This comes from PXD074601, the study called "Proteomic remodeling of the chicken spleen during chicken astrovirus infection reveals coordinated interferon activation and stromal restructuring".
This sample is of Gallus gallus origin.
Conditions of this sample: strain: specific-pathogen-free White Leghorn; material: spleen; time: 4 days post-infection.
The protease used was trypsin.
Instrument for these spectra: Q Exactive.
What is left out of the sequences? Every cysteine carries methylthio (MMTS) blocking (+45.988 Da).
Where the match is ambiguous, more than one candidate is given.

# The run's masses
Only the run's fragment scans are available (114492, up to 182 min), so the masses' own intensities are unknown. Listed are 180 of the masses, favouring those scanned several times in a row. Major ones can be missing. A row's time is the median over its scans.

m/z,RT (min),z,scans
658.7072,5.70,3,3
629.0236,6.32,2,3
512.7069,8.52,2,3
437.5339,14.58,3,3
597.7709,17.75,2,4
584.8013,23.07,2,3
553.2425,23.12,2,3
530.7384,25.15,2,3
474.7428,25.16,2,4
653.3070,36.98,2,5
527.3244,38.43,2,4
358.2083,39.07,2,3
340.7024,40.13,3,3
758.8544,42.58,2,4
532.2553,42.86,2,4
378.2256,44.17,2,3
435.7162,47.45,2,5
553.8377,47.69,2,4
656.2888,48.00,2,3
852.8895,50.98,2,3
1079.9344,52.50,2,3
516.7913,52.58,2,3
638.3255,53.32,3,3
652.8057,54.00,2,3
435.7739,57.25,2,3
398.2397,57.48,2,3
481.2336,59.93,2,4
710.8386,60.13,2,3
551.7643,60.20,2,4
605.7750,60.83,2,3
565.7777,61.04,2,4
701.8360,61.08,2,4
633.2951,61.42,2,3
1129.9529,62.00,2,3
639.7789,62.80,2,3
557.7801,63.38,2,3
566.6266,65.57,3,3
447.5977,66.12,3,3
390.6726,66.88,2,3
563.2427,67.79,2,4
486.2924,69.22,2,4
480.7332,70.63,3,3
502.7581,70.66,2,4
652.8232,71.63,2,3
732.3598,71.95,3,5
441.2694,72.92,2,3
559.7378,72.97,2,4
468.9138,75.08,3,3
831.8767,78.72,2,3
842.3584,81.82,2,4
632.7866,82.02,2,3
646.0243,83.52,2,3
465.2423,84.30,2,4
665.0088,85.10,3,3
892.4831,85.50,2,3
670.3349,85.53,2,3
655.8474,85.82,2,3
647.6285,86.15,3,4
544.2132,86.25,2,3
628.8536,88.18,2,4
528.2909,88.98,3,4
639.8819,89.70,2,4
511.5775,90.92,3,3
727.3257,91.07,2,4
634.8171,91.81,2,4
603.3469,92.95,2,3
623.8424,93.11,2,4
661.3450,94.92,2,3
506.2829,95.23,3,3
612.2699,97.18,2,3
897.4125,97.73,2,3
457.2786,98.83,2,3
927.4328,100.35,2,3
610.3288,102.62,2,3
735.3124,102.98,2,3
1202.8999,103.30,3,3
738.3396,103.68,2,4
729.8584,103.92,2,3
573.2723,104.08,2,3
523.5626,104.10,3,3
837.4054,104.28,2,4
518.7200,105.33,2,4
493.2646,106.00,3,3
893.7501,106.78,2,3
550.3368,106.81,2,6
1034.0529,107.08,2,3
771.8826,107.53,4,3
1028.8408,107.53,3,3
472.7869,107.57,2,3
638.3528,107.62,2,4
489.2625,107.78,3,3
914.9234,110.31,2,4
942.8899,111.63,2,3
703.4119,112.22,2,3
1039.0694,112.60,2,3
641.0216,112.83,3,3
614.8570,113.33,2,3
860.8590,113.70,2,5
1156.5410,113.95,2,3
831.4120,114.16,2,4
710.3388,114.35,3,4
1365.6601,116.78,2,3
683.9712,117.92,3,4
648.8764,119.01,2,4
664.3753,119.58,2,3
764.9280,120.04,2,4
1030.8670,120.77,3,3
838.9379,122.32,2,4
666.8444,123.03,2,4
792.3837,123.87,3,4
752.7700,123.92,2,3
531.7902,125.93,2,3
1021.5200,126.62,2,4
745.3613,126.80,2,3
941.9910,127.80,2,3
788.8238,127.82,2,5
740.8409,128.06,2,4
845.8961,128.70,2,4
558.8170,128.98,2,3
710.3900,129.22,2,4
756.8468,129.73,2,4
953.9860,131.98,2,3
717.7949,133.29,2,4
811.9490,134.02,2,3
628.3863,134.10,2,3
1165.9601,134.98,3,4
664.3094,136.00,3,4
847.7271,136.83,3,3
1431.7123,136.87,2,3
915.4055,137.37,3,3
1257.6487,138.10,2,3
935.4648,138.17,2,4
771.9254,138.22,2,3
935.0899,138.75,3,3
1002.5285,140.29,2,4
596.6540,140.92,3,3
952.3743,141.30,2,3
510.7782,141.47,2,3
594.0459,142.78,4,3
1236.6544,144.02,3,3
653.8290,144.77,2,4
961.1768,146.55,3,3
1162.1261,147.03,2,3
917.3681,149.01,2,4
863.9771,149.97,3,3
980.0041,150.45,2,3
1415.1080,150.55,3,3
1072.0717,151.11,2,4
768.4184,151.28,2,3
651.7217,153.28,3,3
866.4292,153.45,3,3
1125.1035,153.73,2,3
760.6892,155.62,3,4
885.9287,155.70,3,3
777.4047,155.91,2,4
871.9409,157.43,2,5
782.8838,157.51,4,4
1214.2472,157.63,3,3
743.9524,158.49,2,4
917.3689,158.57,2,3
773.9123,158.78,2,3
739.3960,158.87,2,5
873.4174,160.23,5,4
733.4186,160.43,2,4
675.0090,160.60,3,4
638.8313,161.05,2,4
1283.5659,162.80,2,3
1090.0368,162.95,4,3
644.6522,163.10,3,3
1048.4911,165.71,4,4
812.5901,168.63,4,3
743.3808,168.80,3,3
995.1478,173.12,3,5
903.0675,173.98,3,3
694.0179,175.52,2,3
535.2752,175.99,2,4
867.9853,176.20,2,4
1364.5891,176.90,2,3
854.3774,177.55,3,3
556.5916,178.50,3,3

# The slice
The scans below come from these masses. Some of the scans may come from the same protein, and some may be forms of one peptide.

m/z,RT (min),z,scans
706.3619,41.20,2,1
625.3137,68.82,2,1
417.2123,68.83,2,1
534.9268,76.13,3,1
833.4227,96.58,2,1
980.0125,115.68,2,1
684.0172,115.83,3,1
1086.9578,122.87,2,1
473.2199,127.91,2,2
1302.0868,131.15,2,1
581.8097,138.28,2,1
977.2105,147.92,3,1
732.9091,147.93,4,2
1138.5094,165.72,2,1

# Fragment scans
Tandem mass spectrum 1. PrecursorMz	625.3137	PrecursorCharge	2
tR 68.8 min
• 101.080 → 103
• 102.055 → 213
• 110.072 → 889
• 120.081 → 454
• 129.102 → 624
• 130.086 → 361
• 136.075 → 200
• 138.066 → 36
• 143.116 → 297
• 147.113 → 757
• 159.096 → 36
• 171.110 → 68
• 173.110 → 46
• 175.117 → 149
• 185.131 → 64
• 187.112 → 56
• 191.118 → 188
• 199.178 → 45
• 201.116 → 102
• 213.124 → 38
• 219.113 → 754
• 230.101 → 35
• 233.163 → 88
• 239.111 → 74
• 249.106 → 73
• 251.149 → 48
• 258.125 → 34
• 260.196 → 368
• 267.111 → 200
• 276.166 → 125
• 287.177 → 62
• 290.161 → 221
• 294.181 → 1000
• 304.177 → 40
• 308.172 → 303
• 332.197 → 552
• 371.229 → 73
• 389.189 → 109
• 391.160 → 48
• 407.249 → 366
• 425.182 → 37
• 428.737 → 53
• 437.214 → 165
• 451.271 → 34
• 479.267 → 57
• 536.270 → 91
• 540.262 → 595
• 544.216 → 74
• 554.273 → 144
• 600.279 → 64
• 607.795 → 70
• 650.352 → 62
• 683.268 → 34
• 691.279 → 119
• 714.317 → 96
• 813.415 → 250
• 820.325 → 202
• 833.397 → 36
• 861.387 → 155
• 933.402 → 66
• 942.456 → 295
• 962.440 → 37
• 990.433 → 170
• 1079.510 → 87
Best match: GIHEYNFEIK - high
Matched peaks: Imm-E 102.055; Imm-H 110.072; Imm-F 120.081; y1-H2O 129.102; y1-NH3 130.086; Imm-Y 136.075; a2 143.116; y1 147.113; b2 171.110; internal IH 251.149; y2 260.196; internal HE 267.111; b3-H2O 290.161; b3 308.172; y3-H2O 371.229; internal NFE 391.160; internal YNF 425.182; b4 437.214; y8++ 540.262; internal HEYN 544.216; b5 600.279; y5 650.352; b6 714.317; y6 813.415; a7 833.397; b7 861.387; y7 942.456; a8 962.440; b8 990.433; y8 1079.510

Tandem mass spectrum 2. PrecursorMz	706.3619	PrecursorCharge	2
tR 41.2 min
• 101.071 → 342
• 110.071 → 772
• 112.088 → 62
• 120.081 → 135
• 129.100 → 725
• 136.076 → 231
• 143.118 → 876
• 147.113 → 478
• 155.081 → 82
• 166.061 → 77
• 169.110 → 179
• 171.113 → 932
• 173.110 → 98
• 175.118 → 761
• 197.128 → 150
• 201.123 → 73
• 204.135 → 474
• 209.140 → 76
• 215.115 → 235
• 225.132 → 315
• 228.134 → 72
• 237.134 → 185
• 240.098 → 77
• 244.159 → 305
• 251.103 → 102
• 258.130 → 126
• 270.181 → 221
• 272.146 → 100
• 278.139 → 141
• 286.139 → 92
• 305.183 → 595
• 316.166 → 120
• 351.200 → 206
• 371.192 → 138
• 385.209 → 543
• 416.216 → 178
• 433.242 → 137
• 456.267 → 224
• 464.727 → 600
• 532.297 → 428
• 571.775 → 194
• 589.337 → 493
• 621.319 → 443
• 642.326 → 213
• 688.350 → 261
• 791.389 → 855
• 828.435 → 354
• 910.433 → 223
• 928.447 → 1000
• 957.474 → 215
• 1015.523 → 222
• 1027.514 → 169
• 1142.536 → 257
Best match: GIVDVHSN[Deamidated]GVQTGK - high
Matched peaks: Imm-Q 101.071; Imm-H 110.071; a2 143.118; y1 147.113; b2 171.113; y2 204.135; internal VH-CO 209.140; internal VQ 228.134; internal VH 237.134; b3 270.181; y3 305.183; b4 385.209; y4-NH3 416.216; y4 433.242; y9++ 464.727; y11++ 571.775; y6 589.337; y8 791.389; y9-H2O 910.433; y9 928.447; y10 1027.514; y11 1142.536

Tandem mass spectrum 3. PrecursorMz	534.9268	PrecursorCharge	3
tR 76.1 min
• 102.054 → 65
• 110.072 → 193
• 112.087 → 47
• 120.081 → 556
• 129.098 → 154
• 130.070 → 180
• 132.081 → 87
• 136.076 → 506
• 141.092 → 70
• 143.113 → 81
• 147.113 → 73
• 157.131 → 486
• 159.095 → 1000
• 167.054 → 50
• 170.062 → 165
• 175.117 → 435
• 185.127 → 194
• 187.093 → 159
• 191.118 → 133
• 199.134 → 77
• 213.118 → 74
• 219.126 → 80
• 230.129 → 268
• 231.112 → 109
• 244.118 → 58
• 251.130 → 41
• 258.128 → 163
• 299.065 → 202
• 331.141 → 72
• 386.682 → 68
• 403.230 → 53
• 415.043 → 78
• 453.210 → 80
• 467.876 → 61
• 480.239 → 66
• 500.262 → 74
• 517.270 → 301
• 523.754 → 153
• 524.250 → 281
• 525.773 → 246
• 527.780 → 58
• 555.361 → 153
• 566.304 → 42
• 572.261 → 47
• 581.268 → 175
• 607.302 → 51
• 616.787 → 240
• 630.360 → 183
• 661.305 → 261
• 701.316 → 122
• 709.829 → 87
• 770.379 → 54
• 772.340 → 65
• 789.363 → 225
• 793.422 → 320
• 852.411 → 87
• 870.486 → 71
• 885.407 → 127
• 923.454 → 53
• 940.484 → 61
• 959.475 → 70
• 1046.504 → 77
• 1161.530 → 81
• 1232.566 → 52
Best match: ALWADSGIQHAYDR - high
Matched peaks: Imm-H 110.072; Imm-R-NH3 112.087; Imm-Y 136.076; a2 157.131; y1 175.117; b2 185.127; y3 453.210; y8++ 480.239; y9++ 523.754; y4 524.250; y10-H2O++ 572.261; y10++ 581.268; y11++ 616.787; y5 661.305; y12++ 709.829; y6-NH3 772.340; y6 789.363; y8 959.475; y9 1046.504; y10 1161.530; y11 1232.566
Another precursor seems to contribute: QFYINVER (2+, m/z 534.78): y3 403.230; y4 517.270; y5 630.360; y6 793.422; y7 940.484

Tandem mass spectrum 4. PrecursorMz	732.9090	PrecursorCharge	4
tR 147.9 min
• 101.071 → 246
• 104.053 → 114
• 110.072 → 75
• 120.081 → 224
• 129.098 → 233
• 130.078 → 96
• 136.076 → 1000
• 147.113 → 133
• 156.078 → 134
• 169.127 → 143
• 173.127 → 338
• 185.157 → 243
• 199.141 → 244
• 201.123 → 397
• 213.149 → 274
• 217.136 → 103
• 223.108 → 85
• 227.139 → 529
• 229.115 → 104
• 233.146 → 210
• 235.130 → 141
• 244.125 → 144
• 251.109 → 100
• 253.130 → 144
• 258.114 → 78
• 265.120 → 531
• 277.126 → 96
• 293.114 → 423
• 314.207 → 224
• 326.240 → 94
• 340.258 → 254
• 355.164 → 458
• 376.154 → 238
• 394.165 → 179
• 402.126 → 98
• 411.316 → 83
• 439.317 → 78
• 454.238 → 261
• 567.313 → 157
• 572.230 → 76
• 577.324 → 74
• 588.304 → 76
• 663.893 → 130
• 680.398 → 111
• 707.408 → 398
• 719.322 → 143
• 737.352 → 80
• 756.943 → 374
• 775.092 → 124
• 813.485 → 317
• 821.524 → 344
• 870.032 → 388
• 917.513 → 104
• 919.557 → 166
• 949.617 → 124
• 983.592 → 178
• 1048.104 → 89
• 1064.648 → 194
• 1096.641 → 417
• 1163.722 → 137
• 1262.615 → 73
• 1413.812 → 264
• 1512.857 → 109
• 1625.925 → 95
Best match: YETVLMPEQVILVSYVDKPHITLIK - high
Matched peaks: Imm-Q 101.071; Imm-M 104.053; Imm-H 110.072; Imm-Y 136.076; y1 147.113; internal TV-CO 173.127; internal TV 201.123; a2 265.120; b2 293.114; internal TVL 314.207; internal PEQ 355.164; b3-H2O 376.154; b3 394.165; internal PEQVI 567.313; b5-H2O 588.304; y11++ 663.893; internal PEQVIL 680.398; y12++ 707.408; b6 737.352; y13++ 756.943; y14++ 813.485; y7 821.524; y15++ 870.032; y16++ 919.557; y8 949.617; y17++ 983.592; y18++ 1048.104; y9 1064.648; y19++ 1096.641; y10 1163.722; y12 1413.812

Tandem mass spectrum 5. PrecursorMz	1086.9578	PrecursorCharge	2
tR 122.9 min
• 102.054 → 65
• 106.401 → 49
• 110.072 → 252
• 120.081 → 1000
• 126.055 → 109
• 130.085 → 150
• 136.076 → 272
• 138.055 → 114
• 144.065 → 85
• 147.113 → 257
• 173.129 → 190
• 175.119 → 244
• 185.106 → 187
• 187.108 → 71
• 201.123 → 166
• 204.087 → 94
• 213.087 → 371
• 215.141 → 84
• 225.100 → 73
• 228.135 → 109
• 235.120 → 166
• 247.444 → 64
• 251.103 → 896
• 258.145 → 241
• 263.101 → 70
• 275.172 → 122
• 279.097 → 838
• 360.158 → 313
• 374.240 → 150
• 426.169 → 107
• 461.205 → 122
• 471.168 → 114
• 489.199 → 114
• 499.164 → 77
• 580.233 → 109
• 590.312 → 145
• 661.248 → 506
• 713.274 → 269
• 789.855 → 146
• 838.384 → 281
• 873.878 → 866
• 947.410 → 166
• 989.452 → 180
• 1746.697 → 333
Best match: DYFPDFEGDPHCLTDVQK at M+1 - fairly high
Matched peaks: Imm-E 102.054; Imm-H 110.072; Imm-F 120.081; y1-NH3 130.085; Imm-Y 136.076; y1 147.113; internal PD 213.087; internal LT 215.141; internal VQ 228.135; internal PH 235.120; a2 251.103; y2-NH3 258.145; internal DF 263.101; y2 275.172; b2 279.097; internal FPD 360.158; y3 374.240; b3 426.169; internal PDFE 489.199; y5 590.312; internal PDFEGD 661.248; internal PHCLTD 713.274; y15++ 873.878; y16++ 947.410; y8 989.452

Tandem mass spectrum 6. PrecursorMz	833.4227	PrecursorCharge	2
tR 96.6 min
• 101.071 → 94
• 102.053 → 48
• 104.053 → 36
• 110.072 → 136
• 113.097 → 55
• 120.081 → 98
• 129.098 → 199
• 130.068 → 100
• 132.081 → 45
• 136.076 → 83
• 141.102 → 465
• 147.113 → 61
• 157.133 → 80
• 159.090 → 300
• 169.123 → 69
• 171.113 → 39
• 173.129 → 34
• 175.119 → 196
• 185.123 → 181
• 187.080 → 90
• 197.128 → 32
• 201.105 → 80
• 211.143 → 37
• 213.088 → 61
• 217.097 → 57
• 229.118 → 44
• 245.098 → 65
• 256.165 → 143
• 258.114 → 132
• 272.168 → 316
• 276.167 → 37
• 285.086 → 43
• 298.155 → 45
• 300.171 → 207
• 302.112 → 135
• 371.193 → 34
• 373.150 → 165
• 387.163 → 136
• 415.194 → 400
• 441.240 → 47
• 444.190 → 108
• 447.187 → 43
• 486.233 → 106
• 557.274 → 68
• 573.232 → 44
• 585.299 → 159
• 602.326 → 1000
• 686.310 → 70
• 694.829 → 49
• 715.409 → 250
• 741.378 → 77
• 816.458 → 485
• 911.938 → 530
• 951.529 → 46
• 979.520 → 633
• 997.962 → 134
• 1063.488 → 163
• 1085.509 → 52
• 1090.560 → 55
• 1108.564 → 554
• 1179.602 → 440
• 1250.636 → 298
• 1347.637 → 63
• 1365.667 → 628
Best match: IWDAAEYTIPTQTR at M+1 - high
Matched peaks: Imm-Q 101.071; Imm-Y 136.076; Imm-W 159.090; y1 175.119; internal IP 211.143; y2 276.167; b2 300.171; internal WD 302.112; internal WDA 373.150; b3 415.194; internal WDAA 444.190; b4 486.233; b5 557.274; y5-NH3 585.299; y5 602.326; b6 686.310; y6 715.409; y7 816.458; y8 979.520; y9-H2O 1090.560; y9 1108.564; y10 1179.602; y11 1250.636; y12 1365.667

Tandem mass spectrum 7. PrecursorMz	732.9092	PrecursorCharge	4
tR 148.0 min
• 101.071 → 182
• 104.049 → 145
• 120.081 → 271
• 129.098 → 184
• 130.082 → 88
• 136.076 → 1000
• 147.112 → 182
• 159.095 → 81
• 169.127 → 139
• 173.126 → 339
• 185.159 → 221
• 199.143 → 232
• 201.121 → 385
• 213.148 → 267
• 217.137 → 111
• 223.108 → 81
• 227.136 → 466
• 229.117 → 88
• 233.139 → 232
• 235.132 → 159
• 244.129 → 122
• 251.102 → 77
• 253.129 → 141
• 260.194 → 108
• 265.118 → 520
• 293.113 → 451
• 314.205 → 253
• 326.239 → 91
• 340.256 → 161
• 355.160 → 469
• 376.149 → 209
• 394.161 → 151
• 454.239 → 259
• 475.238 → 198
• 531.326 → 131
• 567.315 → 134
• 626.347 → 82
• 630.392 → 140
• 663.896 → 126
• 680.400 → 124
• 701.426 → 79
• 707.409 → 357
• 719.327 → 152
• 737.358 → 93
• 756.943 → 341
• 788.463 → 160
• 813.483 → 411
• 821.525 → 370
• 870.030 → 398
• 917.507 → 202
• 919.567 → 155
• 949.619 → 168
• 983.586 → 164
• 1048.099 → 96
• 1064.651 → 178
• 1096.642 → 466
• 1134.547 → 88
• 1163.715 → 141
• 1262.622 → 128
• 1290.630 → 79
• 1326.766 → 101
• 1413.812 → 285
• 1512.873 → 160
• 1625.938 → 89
Same precursor as scan 4 and at about the same time. The peaks in common include that scan's y12++, y13++, y14++, y15++, y16++, y17++, y18++ and y19++.
Best match: YETVLMPEQVILVSYVDKPHITLIK - high
Matched peaks: Imm-Q 101.071; Imm-Y 136.076; y1 147.112; internal TV 201.121; internal SY-CO 223.108; internal DK 244.129; internal SY 251.102; y2 260.194; a2 265.118; b2 293.113; internal TVL 314.205; internal PEQ 355.160; b3-H2O 376.149; b3 394.161; internal PEQVI 567.315; y11++ 663.896; internal PEQVIL 680.400; y12++ 707.409; b6 737.358; y13++ 756.943; y14++ 813.483; y7 821.525; y15++ 870.030; y16++ 919.567; y8 949.619; y17++ 983.586; y18++ 1048.099; y9 1064.651; y19++ 1096.642; y10 1163.715; y11 1326.766; y12 1413.812; y13 1512.873; y14 1625.938
Another precursor seems to contribute: YVAAISSGSVPCVESAVTALAR (3+, m/z 733.04): y5 531.326; y6 630.392; y7 701.426; y8 788.463; y9 917.507; y12 1262.622

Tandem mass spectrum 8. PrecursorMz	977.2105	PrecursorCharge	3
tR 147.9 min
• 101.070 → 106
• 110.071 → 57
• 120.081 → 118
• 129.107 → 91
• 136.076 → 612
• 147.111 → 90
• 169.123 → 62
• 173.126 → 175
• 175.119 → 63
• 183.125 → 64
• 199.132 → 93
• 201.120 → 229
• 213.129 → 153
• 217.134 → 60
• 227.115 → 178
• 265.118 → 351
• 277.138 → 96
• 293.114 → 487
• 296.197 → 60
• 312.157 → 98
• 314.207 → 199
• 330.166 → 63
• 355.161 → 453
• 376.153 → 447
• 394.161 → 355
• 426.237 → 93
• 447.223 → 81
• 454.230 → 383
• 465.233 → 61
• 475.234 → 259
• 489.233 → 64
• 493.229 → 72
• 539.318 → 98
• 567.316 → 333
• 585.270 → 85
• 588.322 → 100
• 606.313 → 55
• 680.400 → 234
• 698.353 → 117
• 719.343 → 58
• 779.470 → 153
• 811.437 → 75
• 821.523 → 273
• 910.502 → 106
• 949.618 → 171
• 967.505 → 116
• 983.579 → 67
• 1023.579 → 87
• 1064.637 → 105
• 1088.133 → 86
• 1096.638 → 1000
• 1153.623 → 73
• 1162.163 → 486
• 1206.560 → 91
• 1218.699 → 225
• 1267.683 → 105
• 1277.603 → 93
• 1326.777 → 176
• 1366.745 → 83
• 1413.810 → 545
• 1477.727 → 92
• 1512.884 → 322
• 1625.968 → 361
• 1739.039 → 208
Best match: YETVLMPEQVILVSYVDKPHITLIK at M+1 - high
Matched peaks: Imm-Q 101.070; Imm-H 110.071; Imm-Y 136.076; y1 147.111; a2 265.118; b2 293.114; internal TVL-H2O 296.197; internal ETV-H2O 312.157; internal TVL 314.207; internal ETV 330.166; internal PEQ 355.161; b3-H2O 376.153; b3 394.161; internal PEQV 454.230; a4 465.233; b4 493.229; internal PEQVI 567.316; b5 606.313; internal PEQVIL 680.400; b6-H2O 719.343; y7 821.523; y8 949.618; y17++ 983.579; y9 1064.637; y19-NH3++ 1088.133; y19++ 1096.638; y20++ 1162.163; y21++ 1218.699; y11 1326.777; y12 1413.810; y13 1512.884; y14 1625.968; y15 1739.039

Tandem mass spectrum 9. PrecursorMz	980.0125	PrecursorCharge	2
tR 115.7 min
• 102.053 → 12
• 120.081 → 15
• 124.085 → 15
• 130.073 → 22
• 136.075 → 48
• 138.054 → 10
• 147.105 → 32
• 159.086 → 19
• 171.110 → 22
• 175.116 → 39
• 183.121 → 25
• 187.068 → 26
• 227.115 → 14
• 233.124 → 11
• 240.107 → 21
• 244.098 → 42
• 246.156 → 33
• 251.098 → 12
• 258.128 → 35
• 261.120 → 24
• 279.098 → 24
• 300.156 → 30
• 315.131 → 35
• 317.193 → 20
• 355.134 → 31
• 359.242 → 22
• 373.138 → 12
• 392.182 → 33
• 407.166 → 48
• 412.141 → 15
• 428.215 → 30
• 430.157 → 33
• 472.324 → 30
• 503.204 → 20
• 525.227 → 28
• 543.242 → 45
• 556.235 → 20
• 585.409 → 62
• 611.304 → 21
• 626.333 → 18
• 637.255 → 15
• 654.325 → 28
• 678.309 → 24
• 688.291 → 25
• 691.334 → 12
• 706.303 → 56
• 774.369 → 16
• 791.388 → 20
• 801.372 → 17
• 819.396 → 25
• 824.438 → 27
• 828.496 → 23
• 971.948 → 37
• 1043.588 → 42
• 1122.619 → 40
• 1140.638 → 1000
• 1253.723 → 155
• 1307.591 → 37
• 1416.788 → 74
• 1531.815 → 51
Best match: LGEQDYLPSQQDILLAR - high
Matched peaks: Imm-Y 136.075; y2 246.156; internal DY 279.098; b3 300.156; internal GEQ 315.131; y3 359.242; internal EQD 373.138; internal DYL 392.182; b4 428.215; internal GEQD 430.157; y4 472.324; b5-H2O 525.227; b5 543.242; internal PSQQD 556.235; y5 585.409; a6 678.309; b6-H2O 688.291; b6 706.303; b7-H2O 801.372; b7 819.396; y7 828.496; y9 1043.588; y10-H2O 1122.619; y10 1140.638; y11 1253.723; y12 1416.788; y13 1531.815

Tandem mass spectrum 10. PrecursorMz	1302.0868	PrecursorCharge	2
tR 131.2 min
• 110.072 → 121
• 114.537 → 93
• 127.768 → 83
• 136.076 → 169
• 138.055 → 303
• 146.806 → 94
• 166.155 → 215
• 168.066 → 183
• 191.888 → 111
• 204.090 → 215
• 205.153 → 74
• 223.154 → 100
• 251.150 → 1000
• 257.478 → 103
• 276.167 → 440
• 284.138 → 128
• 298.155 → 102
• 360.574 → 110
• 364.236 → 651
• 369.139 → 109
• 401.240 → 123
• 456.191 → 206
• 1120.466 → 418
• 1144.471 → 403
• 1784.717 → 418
Best match: LHIPWGDPVNQSN[Deamidated]GDTMMAFDTR - low
Matched peaks: Imm-H 110.072; a2 223.154; b2 251.150; y2 276.167; internal PW 284.138; b3 364.236; internal PWGD 456.191; y20++ 1120.466; y10 1144.471

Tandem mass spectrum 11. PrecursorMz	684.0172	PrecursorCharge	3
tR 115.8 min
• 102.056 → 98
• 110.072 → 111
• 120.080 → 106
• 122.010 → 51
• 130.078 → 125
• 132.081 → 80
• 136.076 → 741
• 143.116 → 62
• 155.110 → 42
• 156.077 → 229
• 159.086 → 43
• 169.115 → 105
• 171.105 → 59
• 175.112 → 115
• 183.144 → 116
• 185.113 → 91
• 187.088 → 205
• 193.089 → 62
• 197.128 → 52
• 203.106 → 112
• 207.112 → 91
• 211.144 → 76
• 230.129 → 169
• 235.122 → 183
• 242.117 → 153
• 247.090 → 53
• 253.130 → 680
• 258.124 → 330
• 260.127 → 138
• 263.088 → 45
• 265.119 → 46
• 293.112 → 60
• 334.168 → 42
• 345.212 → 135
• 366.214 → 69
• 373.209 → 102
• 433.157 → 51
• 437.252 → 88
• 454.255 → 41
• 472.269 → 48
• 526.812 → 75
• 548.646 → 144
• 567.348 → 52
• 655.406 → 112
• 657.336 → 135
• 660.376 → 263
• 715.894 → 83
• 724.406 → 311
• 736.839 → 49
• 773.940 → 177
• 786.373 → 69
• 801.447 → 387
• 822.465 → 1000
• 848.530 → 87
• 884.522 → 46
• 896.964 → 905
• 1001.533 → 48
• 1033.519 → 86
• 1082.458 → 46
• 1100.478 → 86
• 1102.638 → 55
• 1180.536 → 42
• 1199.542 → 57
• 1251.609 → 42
Best match: AWCPVQGEERPPVPAVLR - fairly high
Matched peaks: Imm-E 102.056; a2 230.129; b2 258.124; y15+++ 548.646; y10++ 567.348; y12++ 660.376; y13-NH3++ 715.894; y13++ 724.406; y14++ 773.940; y15++ 822.465; y8 848.530; y16++ 896.964

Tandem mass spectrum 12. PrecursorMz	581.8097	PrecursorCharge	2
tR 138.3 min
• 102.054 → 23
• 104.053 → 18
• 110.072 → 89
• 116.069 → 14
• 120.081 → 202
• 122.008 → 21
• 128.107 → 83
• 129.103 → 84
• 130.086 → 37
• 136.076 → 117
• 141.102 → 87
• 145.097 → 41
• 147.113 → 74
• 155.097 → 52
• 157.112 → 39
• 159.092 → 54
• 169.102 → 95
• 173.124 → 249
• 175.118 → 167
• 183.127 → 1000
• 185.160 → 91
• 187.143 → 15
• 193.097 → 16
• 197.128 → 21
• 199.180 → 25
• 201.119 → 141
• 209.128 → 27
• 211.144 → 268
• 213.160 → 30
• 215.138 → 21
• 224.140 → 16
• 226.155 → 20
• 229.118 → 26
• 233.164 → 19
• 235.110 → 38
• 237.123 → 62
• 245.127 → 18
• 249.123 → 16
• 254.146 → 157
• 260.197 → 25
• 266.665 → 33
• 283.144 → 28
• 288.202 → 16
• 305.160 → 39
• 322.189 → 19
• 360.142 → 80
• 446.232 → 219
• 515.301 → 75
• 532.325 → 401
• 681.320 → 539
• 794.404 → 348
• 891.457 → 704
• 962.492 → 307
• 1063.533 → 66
Best match: VTAPLCPIFR - high
Matched peaks: Imm-F 120.081; y1 175.118; internal PL 211.144; b3-H2O 254.146; y2-NH3 305.160; y2 322.189; internal PLC 360.142; y7++ 446.232; y4-NH3 515.301; y4 532.325; y5 681.320; y6 794.404; y7 891.457; y8 962.492; y9 1063.533

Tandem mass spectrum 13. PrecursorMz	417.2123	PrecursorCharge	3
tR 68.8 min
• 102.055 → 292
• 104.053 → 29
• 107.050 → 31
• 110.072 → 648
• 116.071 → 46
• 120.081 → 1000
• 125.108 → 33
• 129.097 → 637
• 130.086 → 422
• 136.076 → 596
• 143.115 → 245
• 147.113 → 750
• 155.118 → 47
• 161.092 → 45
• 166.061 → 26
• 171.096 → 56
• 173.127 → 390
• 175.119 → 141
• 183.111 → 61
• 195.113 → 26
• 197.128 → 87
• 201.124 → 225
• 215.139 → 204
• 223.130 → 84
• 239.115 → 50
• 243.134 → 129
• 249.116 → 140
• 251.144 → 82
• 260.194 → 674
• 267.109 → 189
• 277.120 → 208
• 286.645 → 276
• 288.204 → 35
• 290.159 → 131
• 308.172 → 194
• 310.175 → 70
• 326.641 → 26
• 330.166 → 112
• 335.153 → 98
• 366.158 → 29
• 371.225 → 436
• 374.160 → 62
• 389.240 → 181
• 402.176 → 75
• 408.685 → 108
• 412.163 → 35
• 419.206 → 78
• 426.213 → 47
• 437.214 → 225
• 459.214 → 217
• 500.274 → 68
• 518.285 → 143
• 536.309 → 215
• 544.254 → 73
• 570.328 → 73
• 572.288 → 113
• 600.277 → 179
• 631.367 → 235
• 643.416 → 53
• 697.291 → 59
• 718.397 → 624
The same neutral mass as scan 1, at another charge and at about the same time. Shared peaks include that scan's b3, b4, b5, y1 and y2.
Best match: GIHEYNFEIK - high
Matched peaks: Imm-E 102.055; Imm-H 110.072; Imm-F 120.081; y1-NH3 130.086; Imm-Y 136.076; y1 147.113; internal EI-CO 215.139; internal HE-CO 239.115; internal EI 243.134; y2 260.194; internal HE 267.109; internal FE 277.120; b3-H2O 290.159; b3 308.172; y3-H2O 371.225; y3 389.240; b4-H2O 419.206; b4 437.214; y4 536.309; b5 600.277; b6-NH3 697.291

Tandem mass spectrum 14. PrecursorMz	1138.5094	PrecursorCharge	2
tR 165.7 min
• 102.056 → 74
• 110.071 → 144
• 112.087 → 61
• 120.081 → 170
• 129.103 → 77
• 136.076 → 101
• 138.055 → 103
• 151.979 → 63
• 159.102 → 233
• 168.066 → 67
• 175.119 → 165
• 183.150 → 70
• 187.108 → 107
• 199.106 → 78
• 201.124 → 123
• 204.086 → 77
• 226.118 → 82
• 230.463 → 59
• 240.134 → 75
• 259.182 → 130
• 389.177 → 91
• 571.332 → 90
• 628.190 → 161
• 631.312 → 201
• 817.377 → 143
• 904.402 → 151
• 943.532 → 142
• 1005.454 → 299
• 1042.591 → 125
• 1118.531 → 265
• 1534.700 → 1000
Best match: SVLSGCFPGCLLTSGEAEQQR at M+2 - fairly high
Matched peaks: Imm-E 102.056; Imm-R-NH3 112.087; Imm-F 120.081; y1 175.119; b2 187.108; internal LS 201.124; y5 631.312; y7 817.377; y8 904.402; y9 1005.454; y10 1118.531; y14 1534.700

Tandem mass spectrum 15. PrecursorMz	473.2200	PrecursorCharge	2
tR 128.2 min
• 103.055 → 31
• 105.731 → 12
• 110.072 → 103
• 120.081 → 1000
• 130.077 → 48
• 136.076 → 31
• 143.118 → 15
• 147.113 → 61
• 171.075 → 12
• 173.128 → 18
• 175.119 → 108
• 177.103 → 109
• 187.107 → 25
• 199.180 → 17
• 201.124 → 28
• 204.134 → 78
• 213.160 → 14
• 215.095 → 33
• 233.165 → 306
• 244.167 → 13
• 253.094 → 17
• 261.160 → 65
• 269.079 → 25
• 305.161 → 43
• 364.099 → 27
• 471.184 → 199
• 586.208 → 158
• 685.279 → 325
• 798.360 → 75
Best match: FLVDCFR - fairly high
Matched peaks: Imm-F 120.081; y1 175.119; internal LV 213.160; a2 233.165; b2 261.160; y2-NH3 305.161; internal VDC 364.099; y3 471.184; y4 586.208; y5 685.279; y6 798.360

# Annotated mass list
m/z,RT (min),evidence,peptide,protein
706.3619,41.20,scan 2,GIVDVHSN[Deamidated]GVQTGK,P2RX7
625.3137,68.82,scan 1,GIHEYNFEIK,GNA13
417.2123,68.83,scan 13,GIHEYNFEIK,GNA13
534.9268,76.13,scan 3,ALWADSGIQHAYDR,GNA13
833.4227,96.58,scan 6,IWDAAEYTIPTQTR at M+1,P2RX7
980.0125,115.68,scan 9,LGEQDYLPSQQDILLAR,GNA13
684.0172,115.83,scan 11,AWCPVQGEERPPVPAVLR,P2RX7
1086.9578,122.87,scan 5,DYFPDFEGDPHCLTDVQK at M+1,GNA13
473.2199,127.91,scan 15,FLVDCFR,GNA13
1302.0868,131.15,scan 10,LHIPWGDPVNQSN[Deamidated]GDTMMAFDTR (uncertain),"GNA13, if the peptide is right"
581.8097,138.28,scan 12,VTAPLCPIFR,P2RX7
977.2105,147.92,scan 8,YETVLMPEQVILVSYVDKPHITLIK at M+1,P2RX7
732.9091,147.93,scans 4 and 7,YETVLMPEQVILVSYVDKPHITLIK,P2RX7
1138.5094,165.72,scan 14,SVLSGCFPGCLLTSGEAEQQR at M+2,GNA13

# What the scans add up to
- Scans 1, 3, 5, 9, 13, 14 and 15: 6 peptides of G protein subunit alpha 13 (GNA13, A0A1D5PQE8). These scans cover residues 9-29, 151-164, 184-200, 205-214 and 307-331 of its 377 residues. Scan 10 may belong here too.
- Scans 2, 4, 6, 7, 8, 11 and 12: 5 peptides of P2X purinoceptor (P2RX7, A0A8V1A1T0). These scans cover residues 88-101, 140-153, 168-185, 223-232 and 378-402 of its 574 residues.